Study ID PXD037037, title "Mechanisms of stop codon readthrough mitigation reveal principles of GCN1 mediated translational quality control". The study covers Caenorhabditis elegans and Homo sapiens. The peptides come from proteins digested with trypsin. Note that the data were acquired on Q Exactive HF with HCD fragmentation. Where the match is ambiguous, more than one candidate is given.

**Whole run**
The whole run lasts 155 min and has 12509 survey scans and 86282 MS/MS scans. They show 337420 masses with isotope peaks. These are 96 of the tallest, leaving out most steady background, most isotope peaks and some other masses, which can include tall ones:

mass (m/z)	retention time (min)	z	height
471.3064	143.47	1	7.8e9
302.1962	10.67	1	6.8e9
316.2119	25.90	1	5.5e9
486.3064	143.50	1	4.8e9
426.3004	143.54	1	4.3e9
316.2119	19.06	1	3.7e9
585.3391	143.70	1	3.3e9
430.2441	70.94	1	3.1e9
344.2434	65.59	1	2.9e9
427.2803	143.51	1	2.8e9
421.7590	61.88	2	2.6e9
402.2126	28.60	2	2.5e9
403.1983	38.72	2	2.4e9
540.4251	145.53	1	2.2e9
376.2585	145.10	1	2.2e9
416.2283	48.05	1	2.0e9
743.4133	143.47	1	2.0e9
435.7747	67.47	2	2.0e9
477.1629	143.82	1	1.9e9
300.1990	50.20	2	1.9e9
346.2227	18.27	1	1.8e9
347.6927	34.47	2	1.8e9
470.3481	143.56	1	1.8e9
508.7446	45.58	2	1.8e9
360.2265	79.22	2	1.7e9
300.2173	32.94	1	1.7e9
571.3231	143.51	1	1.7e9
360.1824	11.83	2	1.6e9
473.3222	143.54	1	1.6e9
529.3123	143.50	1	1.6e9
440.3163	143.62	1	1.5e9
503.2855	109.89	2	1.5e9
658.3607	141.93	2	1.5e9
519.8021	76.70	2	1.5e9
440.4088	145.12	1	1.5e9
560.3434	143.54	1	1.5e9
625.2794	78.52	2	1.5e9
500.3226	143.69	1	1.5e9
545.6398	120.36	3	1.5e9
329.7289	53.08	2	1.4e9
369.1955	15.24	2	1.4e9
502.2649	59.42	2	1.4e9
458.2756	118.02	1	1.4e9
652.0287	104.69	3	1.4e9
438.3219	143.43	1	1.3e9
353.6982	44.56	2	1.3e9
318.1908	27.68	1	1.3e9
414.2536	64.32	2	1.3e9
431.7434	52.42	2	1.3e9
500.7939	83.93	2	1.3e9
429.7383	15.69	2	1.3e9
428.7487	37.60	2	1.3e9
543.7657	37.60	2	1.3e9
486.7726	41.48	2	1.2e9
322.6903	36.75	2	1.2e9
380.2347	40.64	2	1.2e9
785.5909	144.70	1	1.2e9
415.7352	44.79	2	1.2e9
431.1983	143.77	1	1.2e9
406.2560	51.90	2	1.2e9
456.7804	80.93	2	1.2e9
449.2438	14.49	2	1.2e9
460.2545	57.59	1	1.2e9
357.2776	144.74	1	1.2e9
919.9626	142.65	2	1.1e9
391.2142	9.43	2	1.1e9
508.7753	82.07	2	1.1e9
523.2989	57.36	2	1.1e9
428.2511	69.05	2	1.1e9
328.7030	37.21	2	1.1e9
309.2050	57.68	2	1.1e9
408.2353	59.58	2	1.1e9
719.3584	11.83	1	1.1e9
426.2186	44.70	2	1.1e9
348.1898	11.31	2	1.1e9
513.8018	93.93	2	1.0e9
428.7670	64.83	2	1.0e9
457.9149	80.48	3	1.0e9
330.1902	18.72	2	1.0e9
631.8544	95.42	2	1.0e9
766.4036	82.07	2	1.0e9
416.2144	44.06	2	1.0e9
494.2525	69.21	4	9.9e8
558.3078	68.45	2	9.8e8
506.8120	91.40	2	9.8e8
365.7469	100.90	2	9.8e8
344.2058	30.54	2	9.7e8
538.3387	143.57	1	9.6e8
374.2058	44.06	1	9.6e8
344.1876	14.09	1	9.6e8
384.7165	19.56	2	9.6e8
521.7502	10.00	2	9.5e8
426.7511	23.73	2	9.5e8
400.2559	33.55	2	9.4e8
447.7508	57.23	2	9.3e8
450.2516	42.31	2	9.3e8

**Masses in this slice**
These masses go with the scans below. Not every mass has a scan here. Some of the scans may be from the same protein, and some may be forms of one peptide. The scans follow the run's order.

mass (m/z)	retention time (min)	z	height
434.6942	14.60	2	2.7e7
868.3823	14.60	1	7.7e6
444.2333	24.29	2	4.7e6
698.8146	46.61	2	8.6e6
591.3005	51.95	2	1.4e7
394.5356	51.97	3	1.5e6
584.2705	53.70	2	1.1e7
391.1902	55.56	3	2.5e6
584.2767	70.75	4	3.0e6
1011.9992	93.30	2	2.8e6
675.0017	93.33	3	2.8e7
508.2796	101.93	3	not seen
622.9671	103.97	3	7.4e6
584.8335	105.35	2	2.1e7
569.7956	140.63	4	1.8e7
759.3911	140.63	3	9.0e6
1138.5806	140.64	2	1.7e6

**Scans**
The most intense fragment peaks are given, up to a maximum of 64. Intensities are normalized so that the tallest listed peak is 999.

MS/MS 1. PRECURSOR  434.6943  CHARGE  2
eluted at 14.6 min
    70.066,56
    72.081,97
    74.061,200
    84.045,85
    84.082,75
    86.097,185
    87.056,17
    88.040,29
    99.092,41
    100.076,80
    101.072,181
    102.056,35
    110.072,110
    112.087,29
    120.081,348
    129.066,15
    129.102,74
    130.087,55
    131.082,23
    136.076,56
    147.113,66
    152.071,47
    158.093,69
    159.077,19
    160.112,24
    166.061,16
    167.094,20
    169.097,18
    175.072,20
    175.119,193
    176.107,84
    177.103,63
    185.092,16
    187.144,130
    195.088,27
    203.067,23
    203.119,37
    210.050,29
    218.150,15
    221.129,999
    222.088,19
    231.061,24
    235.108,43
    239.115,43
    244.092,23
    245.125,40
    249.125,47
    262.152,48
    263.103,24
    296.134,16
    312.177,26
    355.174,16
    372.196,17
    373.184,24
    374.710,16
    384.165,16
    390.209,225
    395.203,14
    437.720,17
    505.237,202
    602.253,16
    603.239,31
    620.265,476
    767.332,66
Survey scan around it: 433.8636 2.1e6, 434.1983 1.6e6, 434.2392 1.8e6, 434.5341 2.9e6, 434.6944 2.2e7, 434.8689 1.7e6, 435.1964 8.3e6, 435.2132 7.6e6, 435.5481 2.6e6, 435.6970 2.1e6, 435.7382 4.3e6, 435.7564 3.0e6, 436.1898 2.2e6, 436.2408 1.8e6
Peptide call: TFDDQSR (prob. 99%)
Protein: Ribosome-binding protein 1 (tcc-1, Q9GRZ9)
Annotated peaks: 221.129 (a2) | 620.265 (y5) | 120.081 (imm. F) | 390.209 (y3) | 505.237 (y4) | 74.061 (a1) | 175.119 (y1) | 101.072 (imm. Q) | 84.045 (imm. Q-17) | 158.093 (y1-17) | 767.332 (y6) | 262.152 (y2) | 249.125 (b2) | 235.108 (internal-FD-28) | 245.125 (y2-17) | 603.239 (y5-17) | 112.087 (imm. R-17) | 88.040 (imm. D) | 263.103 (internal-FD) | 231.061 (internal-DD) | 373.184 (y3-17) | 203.067 (internal-DD-28) | 244.092 (internal-DQ) | 372.196 (y3-18) | 602.253 (y5-18)

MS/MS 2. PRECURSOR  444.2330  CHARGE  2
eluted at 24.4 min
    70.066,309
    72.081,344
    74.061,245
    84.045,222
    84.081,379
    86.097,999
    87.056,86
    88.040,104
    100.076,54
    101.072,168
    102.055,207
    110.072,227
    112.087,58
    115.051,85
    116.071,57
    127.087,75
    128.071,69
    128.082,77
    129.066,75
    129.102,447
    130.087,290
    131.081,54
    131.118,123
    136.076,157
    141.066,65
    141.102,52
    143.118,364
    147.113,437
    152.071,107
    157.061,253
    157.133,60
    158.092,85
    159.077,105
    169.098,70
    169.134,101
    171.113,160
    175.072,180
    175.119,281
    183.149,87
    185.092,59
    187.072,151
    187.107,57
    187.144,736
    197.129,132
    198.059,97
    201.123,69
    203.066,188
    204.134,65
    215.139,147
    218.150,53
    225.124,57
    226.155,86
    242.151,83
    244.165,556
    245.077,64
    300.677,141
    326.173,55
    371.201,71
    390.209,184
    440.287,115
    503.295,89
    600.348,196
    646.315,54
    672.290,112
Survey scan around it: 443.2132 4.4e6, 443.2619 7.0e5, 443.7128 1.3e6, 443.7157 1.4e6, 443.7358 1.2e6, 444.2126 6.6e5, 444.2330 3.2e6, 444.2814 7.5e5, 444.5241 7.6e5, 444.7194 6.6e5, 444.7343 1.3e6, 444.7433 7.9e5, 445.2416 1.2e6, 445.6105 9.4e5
Peptide call: GETPIGASR (prob. 85%)
Protein: Calponin-like protein clik-2 (clik-2, Q09936)
Annotated peaks: 86.097 (imm. L/I) | 70.066 (imm. P) | 175.119 (y1) | 74.061 (imm. T) | 84.045 (imm. E-18) | 102.055 (imm. E) | 600.348 (y6) | 390.209 (y4) | 187.072 (b2) | 300.677 (y6^2) | 159.077 (a2) | 503.295 (y5) | 158.092 (y1-17) | 242.151 (internal-IGA) | 112.087 (imm. R-17)

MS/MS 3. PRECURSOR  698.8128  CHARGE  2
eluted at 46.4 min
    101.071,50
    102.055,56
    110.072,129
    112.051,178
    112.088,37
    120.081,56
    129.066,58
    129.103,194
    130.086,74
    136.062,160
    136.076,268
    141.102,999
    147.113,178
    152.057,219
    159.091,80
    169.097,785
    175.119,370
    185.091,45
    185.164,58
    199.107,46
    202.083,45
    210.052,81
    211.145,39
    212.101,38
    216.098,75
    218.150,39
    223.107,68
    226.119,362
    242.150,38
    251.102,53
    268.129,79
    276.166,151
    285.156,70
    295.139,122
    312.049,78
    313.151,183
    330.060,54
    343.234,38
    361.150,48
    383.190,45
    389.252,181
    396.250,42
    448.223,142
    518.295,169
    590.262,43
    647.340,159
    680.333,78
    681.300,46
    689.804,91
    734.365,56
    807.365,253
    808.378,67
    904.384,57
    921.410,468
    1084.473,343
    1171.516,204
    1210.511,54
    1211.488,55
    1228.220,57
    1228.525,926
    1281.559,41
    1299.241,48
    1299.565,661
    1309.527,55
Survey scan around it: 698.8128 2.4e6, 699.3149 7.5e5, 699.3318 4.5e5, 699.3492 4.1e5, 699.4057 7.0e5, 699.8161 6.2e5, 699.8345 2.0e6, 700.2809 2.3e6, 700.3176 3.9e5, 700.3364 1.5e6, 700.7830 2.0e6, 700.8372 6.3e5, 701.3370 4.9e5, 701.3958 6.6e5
Peptide call: PAGSYNC(+57.02)EELTR (prob. 99%)
Protein: Putative endoplasmic reticulum metallopeptidase 1-B (C44B7.11, Q18600)
Annotated peaks: 141.102 (a2) | 1228.525 (y10) | 169.097 (b2) | 1299.565 (y11) | 921.410 (y7) | 175.119 (y1) | 226.119 (b3) | 1084.473 (y8) | 136.076 (imm. Y) | 807.365 (y6) | 1171.516 (y9) | 313.151 (b4) | 389.252 (y3) | 518.295 (y4) | 647.340 (y5) | 276.166 (y2) | 295.139 (b4-18) | 689.804 (precursor-18^2) | 216.098 (internal-AGS) | 285.156 (a4) | 223.107 (internal-SY-28) | 129.066 (internal-AG) | 904.384 (y7-17) | 102.055 (imm. E) | 1211.488 (y10-17) | 1210.511 (y10-18) | 251.102 (internal-SY) | 101.071 (internal-AG-28) | 590.262 (b6) | 1281.559 (y11-18) | 112.088 (imm. R-17)

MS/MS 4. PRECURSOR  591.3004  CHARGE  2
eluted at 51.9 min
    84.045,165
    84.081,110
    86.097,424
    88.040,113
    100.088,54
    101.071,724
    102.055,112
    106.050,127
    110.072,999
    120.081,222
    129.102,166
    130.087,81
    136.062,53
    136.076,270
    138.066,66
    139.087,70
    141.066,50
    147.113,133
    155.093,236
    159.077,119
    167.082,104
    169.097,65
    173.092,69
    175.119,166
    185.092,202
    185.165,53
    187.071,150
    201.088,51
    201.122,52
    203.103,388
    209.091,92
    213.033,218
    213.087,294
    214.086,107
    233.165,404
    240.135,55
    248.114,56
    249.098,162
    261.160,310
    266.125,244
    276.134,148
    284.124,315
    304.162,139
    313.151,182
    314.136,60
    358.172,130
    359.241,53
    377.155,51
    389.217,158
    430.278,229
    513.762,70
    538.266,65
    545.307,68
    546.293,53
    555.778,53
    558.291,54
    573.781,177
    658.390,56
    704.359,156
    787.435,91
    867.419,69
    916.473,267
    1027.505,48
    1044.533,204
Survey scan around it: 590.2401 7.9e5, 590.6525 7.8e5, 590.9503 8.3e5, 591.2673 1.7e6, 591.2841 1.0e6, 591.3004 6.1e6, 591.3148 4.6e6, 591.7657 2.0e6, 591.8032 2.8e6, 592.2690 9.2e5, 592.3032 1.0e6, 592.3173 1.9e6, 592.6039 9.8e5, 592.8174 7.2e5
Peptide call: HQEELDALRA (prob. 99%)
Protein: Ribosome-binding protein 1 (tcc-1, Q9GRZ9)
Annotated peaks: 110.072 (imm. H) | 101.071 (imm. Q) | 86.097 (imm. L/I) | 916.473 (y8) | 266.125 (b2) | 430.278 (y4) | 1044.533 (y9) | 84.045 (imm. E-18) | 249.098 (b2-17) | 88.040 (imm. D) | 102.055 (imm. E) | 787.435 (y7) | 513.762 (y9-18^2) | 545.307 (y5) | 538.266 (b9-17^2) | 658.390 (y6) | 248.114 (b2-18) | 359.241 (y3) | 377.155 (b3-18) | 1027.505 (y9-17)

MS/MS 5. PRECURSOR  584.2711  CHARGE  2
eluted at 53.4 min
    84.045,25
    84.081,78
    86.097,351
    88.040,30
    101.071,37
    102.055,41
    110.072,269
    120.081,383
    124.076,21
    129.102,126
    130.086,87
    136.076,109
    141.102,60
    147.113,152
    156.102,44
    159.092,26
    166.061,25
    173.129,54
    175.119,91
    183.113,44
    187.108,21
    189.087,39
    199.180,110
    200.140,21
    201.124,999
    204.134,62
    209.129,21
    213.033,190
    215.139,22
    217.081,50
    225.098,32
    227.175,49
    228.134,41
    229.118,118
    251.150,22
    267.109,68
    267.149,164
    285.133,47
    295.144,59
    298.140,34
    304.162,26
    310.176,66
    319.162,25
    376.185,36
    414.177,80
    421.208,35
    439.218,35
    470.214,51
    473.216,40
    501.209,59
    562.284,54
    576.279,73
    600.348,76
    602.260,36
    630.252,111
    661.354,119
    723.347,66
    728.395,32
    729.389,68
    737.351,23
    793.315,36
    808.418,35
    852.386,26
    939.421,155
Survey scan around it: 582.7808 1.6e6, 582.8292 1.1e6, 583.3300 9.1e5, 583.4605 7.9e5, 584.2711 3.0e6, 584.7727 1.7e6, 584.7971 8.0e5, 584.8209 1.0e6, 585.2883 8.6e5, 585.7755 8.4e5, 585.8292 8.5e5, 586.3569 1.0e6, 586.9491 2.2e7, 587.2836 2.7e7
Peptide call: DISEFHEYK (prob. 99%)
Protein: Ribosome-binding protein 1 (tcc-1, Q9GRZ9)
Annotated peaks: 201.124 (a2) | 120.081 (imm. F) | 86.097 (imm. L/I) | 110.072 (imm. H) | 939.421 (y7) | 147.113 (y1) | 129.102 (y1-18) | 229.118 (b2) | 136.076 (imm. Y) | 130.086 (y1-17) | 414.177 (internal-EFH) | 84.081 (imm. K-17) | 576.279 (y4) | 267.109 (internal-HE) | 723.347 (y5) | 310.176 (y2) | 501.209 (internal-SEFH) | 470.214 (y7^2) | 217.081 (internal-SE) | 285.133 (internal-FH) | 102.055 (imm. E) | 189.087 (internal-SE-28) | 439.218 (y3) | 421.208 (y3-18) | 298.140 (b3-18) | 88.040 (a1) | 852.386 (y6) | 84.045 (imm. E-18)

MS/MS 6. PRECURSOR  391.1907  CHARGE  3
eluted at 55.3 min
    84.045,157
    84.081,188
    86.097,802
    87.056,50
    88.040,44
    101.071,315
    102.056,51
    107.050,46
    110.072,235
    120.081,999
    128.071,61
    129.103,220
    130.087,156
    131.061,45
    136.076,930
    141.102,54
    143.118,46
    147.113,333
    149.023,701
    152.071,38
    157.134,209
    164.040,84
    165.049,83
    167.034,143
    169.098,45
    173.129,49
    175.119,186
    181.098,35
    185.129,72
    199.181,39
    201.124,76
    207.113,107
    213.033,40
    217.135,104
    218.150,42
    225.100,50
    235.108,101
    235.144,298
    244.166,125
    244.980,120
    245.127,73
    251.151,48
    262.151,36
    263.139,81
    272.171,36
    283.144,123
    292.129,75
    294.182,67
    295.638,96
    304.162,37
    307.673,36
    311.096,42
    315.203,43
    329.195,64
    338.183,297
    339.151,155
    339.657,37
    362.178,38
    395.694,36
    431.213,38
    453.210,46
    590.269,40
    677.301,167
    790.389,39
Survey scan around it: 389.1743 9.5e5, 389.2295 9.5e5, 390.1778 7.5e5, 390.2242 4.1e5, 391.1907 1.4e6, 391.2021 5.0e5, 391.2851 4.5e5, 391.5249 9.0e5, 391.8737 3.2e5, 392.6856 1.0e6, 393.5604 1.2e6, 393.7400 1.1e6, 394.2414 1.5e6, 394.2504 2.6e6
Peptide call: FYAISHDYR (prob. 99%)
Protein: Putative endoplasmic reticulum metallopeptidase 1-B (C44B7.11, Q18600)
Annotated peaks: 120.081 (imm. F) | 136.076 (imm. Y) | 86.097 (imm. L/I) | 338.183 (y2) | 110.072 (imm. H) | 157.134 (internal-AI-28) | 175.119 (y1) | 677.301 (y5) | 339.151 (y5^2) | 283.144 (a2) | 207.113 (internal-YA-28) | 235.108 (internal-YA) | 295.638 (y4^2) | 201.124 (internal-IS) | 185.129 (internal-AI) | 225.100 (internal-SH) | 173.129 (internal-IS-28) | 453.210 (y3) | 88.040 (imm. D) | 590.269 (y4) | 790.389 (y6) | 431.213 (y7^2) | 395.694 (y6^2)

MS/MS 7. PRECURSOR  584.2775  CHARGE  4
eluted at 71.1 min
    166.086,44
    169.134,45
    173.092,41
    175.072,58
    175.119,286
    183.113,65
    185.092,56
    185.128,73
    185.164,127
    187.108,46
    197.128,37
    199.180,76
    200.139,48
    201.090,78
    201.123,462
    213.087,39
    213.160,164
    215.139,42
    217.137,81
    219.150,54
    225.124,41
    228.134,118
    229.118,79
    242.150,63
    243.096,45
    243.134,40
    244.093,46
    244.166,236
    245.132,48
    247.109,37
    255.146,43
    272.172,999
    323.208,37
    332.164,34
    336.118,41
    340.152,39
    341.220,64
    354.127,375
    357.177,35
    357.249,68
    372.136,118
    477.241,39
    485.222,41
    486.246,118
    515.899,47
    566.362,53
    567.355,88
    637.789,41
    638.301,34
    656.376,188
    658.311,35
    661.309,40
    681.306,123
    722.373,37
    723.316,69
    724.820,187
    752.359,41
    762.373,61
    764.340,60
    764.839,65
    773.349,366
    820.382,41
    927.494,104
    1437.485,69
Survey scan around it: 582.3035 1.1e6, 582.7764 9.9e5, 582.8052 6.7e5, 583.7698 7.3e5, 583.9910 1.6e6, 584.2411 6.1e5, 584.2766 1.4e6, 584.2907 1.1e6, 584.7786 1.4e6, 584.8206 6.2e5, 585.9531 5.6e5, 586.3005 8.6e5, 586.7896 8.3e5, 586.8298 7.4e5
Peptide call: IAETSSSLPSSGMDGDRSHMLR (prob. 90%)
Protein: K Homology domain-containing protein (imph-1, K8FE02)
Annotated peaks: 773.349 (y14^2) | 175.119 (y1) | 724.820 (y13^2) | 681.306 (y12^2) | 486.246 (y8^2) | 185.128 (b2) | 764.839 (y14-17^2) | 764.340 (y14-18^2) | 515.899 (y14^3) | 637.789 (y11^2) | 477.241 (y8-18^2)

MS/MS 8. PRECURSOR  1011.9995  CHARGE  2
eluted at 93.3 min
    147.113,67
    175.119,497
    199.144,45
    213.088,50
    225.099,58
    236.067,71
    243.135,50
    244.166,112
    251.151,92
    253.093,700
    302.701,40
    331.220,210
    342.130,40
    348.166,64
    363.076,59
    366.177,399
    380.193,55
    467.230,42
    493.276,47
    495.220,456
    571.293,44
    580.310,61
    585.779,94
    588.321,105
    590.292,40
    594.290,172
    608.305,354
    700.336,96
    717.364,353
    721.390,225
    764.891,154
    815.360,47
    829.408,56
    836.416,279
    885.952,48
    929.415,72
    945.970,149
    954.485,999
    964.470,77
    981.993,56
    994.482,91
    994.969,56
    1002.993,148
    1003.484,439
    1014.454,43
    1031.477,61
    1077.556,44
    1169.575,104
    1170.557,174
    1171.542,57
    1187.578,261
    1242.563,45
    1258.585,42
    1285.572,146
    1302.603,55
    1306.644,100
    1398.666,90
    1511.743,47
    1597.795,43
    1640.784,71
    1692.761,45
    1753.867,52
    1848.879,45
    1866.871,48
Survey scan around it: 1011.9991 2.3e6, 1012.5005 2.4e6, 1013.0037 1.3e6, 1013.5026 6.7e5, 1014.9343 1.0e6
Peptide call: DHLELIDQLNDEQERR (prob. 99%)
Protein: Ribosome-binding protein 1 (tcc-1, Q9GRZ9)
Annotated peaks: 954.485 (y15^2) | 253.093 (b2) | 175.119 (y1) | 495.220 (b4) | 1003.484 (precursor-17^2) | 366.177 (b3) | 608.305 (b5) | 717.364 (y5) | 836.416 (b7) | 1187.578 (y9) | 721.390 (b6) | 331.220 (y2) | 1170.557 (y9-17) | 594.290 (y9^2) | 764.891 (y12^2) | 945.970 (y15-17^2) | 1002.993 (precursor-18^2) | 1285.572 (y10-17) | 588.321 (y4) | 1169.575 (y9-18) | 700.336 (y5-17) | 585.779 (y9-17^2) | 251.151 (internal-HL) | 1398.666 (y11-17) | 964.470 (b8) | 929.415 (y7-17) | 1640.784 (y13-17) | 348.166 (b3-18) | 580.310 (a5) | 225.099 (a2) | 829.408 (y13^2) | 1302.603 (y10) | 380.193 (internal-HLE) | 1753.867 (y14-17) | 243.135 (internal-LE) | 885.952 (y14^2) | 1511.743 (y12-17) | 815.360 (y6-17) | 493.276 (internal-HLEL) | 1848.879 (b15) | 1692.761 (b14) | 571.293 (y4-17) | 1077.556 (b9) | 590.292 (b5-18)

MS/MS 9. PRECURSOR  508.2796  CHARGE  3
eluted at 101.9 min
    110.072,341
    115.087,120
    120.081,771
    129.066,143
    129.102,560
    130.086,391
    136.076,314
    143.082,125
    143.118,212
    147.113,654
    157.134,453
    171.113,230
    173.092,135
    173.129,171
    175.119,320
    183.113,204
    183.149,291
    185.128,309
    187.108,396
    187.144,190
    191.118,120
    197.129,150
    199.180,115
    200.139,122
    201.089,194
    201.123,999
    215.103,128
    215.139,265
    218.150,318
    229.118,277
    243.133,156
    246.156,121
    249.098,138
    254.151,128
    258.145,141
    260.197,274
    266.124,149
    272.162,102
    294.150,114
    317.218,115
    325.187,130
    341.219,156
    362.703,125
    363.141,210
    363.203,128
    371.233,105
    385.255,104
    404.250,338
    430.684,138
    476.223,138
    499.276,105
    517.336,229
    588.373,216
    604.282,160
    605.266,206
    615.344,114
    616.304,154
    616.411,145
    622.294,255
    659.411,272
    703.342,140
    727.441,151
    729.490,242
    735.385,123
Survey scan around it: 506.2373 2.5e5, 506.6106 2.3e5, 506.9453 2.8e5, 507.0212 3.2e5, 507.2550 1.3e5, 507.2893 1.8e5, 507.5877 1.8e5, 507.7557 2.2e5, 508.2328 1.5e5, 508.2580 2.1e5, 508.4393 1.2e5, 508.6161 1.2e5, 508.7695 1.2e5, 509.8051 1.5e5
Peptide call: QHNLELEAALSVAK (prob. 99%)
Protein: Ribosome-binding protein 1 (tcc-1, Q9GRZ9)
Annotated peaks: 201.123 (y2-17) | 147.113 (y1) | 129.102 (y1-18) | 130.086 (y1-17) | 110.072 (imm. H) | 404.250 (y4) | 218.150 (y2) | 659.411 (y7) | 622.294 (b5) | 517.336 (y5) | 588.373 (y6) | 363.141 (b3-17) | 605.266 (b5-17) | 604.282 (b5-18) | 266.124 (b2) | 258.145 (internal-SVA) | 249.098 (b2-17) | 476.223 (b4-17) | 254.151 (internal-ALS-18) | 735.385 (b6) | 200.139 (y2-18) | 317.218 (y3) | 272.162 (internal-ALS)

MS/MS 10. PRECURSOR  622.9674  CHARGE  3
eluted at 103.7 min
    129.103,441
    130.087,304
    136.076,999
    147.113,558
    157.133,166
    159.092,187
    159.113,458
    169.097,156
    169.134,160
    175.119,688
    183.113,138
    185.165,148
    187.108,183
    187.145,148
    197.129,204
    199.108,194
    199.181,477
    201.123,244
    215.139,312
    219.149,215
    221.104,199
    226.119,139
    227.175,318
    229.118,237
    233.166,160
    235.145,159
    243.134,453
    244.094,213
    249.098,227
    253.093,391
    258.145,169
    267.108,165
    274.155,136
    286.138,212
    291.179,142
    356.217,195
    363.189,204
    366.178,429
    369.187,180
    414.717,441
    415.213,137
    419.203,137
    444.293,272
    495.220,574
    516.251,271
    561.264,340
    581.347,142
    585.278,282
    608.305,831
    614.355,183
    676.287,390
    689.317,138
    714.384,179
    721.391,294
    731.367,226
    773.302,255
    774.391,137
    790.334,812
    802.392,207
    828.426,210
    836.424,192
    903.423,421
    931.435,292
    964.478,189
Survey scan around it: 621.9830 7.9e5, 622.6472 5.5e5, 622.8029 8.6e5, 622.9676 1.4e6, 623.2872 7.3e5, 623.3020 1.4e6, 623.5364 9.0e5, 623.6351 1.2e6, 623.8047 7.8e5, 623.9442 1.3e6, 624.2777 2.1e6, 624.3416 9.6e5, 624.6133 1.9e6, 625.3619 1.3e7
Against scan 8, this peptide measures about 156.10 Da lighter. Recurring here: scan 8's b2, b3, b4, b5, b6, b7, b8 and y1. Moved by the same mass: scan 8's y5 to 561.264 (y4 here).
Peptide call: DHLELIDQLNDEQER (prob. 99%)
Protein: Ribosome-binding protein 1 (tcc-1, Q9GRZ9)
Annotated peaks: 608.305 (b5) | 790.334 (y6) | 175.119 (y1) | 495.220 (b4) | 366.178 (b3) | 903.423 (y7) | 253.093 (b2) | 676.287 (y5) | 561.264 (y4) | 721.391 (b6) | 773.302 (y6-17) | 356.217 (internal-LEL) | 836.424 (b7) | 964.478 (b8)

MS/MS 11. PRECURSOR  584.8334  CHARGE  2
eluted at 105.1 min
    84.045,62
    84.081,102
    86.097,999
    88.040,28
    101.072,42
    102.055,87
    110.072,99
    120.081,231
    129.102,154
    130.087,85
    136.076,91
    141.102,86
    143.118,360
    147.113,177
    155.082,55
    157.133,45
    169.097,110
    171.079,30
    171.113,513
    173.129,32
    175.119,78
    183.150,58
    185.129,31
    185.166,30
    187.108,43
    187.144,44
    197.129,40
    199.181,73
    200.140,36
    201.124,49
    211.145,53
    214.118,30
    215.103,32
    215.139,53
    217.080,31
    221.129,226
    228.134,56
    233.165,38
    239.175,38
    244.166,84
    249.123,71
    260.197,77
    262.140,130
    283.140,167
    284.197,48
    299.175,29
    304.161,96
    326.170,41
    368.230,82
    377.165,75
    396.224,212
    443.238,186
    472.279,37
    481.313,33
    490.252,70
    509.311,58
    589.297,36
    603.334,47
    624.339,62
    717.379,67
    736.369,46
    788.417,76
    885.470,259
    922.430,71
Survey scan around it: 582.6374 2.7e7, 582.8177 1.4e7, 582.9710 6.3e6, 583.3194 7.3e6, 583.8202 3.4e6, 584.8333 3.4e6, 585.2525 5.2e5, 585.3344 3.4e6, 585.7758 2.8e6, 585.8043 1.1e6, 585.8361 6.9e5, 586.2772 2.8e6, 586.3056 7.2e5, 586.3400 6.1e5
Peptide call: AVIPANLIDDK (prob. 99%)
Protein: Probable S-adenosylmethionine synthase 4 (sams-4, P50306) (or a close relative)
Annotated peaks: 86.097 (imm. L/I) | 171.113 (b2) | 143.118 (a2) | 885.470 (y8) | 396.224 (internal-IPAN) | 443.238 (y8^2) | 147.113 (y1) | 283.140 (internal-PAN) | 129.102 (y1-18) | 262.140 (y2) | 169.097 (internal-PA) | 84.081 (imm. K-17) | 141.102 (internal-PA-28) | 130.087 (y1-17) | 788.417 (y7) | 377.165 (y3) | 490.252 (y4) | 717.379 (y6) | 624.339 (internal-PANLID) | 509.311 (internal-PANLI) | 183.150 (internal-IP-28) | 228.134 (internal-NL) | 211.145 (internal-IP) | 284.197 (b3) | 603.334 (y5) | 200.140 (internal-NL-28) | 88.040 (imm. D)

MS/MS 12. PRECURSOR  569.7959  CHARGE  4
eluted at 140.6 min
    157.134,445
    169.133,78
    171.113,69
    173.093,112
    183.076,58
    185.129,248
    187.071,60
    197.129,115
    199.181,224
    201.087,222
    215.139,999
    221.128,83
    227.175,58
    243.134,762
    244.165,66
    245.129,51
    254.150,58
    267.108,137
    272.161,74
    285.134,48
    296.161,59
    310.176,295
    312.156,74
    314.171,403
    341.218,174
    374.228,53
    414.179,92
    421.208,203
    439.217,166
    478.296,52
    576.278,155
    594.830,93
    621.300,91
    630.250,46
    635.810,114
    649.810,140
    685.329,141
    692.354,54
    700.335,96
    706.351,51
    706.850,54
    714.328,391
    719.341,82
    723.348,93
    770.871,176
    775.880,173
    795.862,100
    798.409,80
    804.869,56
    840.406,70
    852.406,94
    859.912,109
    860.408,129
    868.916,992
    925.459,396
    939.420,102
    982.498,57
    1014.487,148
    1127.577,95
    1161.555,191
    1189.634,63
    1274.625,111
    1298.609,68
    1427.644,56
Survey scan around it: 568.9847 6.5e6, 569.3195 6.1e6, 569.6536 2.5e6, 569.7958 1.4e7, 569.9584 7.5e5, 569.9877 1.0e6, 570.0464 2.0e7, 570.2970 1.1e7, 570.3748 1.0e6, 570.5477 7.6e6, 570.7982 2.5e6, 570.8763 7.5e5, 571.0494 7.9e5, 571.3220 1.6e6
Against scan 5, this peptide measures about 1108.63 Da heavier. The peaks in common include that scan's y2, y3, y4, y5 and y7.
Peptide call: LEALIGELNRDISEFHEYK (prob. 99%)
Protein: Ribosome-binding protein 1 (tcc-1, Q9GRZ9)
Annotated peaks: 215.139 (a2) | 868.916 (y14^2) | 243.134 (b2) | 157.134 (internal-AL-28) | 314.171 (b3) | 925.459 (y15^2) | 310.176 (y2) | 185.129 (internal-AL) | 199.181 (internal-LI-28) | 201.087 (internal-EA) | 421.208 (y3-18) | 775.880 (y12^2) | 439.217 (y3) | 576.278 (y4) | 267.108 (internal-HE) | 860.408 (y14-17^2) | 173.093 (internal-EA-28) | 859.912 (y14-18^2) | 939.420 (y7) | 723.348 (y5) | 414.179 (internal-EFH) | 719.341 (y11^2) | 840.406 (y13^2) | 171.113 (internal-IG) | 187.071 (internal-GE) | 296.161 (b3-18) | 183.076 (internal-EA-18) | 227.175 (internal-LI) | 285.134 (internal-FH)

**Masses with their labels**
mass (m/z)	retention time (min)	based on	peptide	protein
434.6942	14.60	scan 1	TFDDQSR	tcc-1
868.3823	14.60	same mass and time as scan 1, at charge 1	TFDDQSR	tcc-1
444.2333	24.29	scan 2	GETPIGASR	clik-2
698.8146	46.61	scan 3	PAGSYNC(+57.02)EELTR	C44B7.11
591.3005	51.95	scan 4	HQEELDALRA	tcc-1
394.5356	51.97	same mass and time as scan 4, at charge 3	HQEELDALRA	tcc-1
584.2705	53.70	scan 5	DISEFHEYK	tcc-1
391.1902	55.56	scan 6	FYAISHDYR	C44B7.11
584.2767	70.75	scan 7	IAETSSSLPSSGMDGDRSHMLR	imph-1
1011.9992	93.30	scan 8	DHLELIDQLNDEQERR	tcc-1
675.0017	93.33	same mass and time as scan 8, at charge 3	DHLELIDQLNDEQERR	tcc-1
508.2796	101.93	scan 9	QHNLELEAALSVAK	tcc-1
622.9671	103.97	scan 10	DHLELIDQLNDEQER	tcc-1
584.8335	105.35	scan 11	AVIPANLIDDK	sams-4 (or a close relative)
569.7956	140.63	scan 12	LEALIGELNRDISEFHEYK	tcc-1
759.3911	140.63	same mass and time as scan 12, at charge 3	LEALIGELNRDISEFHEYK	tcc-1
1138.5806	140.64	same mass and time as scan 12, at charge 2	LEALIGELNRDISEFHEYK	tcc-1

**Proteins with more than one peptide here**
- Scans 1, 4, 5, 8, 9, 10 and 12: 7 peptides of Ribosome-binding protein 1 (tcc-1, Q9GRZ9). These scans cover residues 371-384, 409-427, 574-580 and 648-673 of its 676 residues.
- Scans 3 and 6: 2 peptides of Putative endoplasmic reticulum metallopeptidase 1-B (C44B7.11, Q18600). These scans cover residues 96-107 and 683-691 of its 895 residues.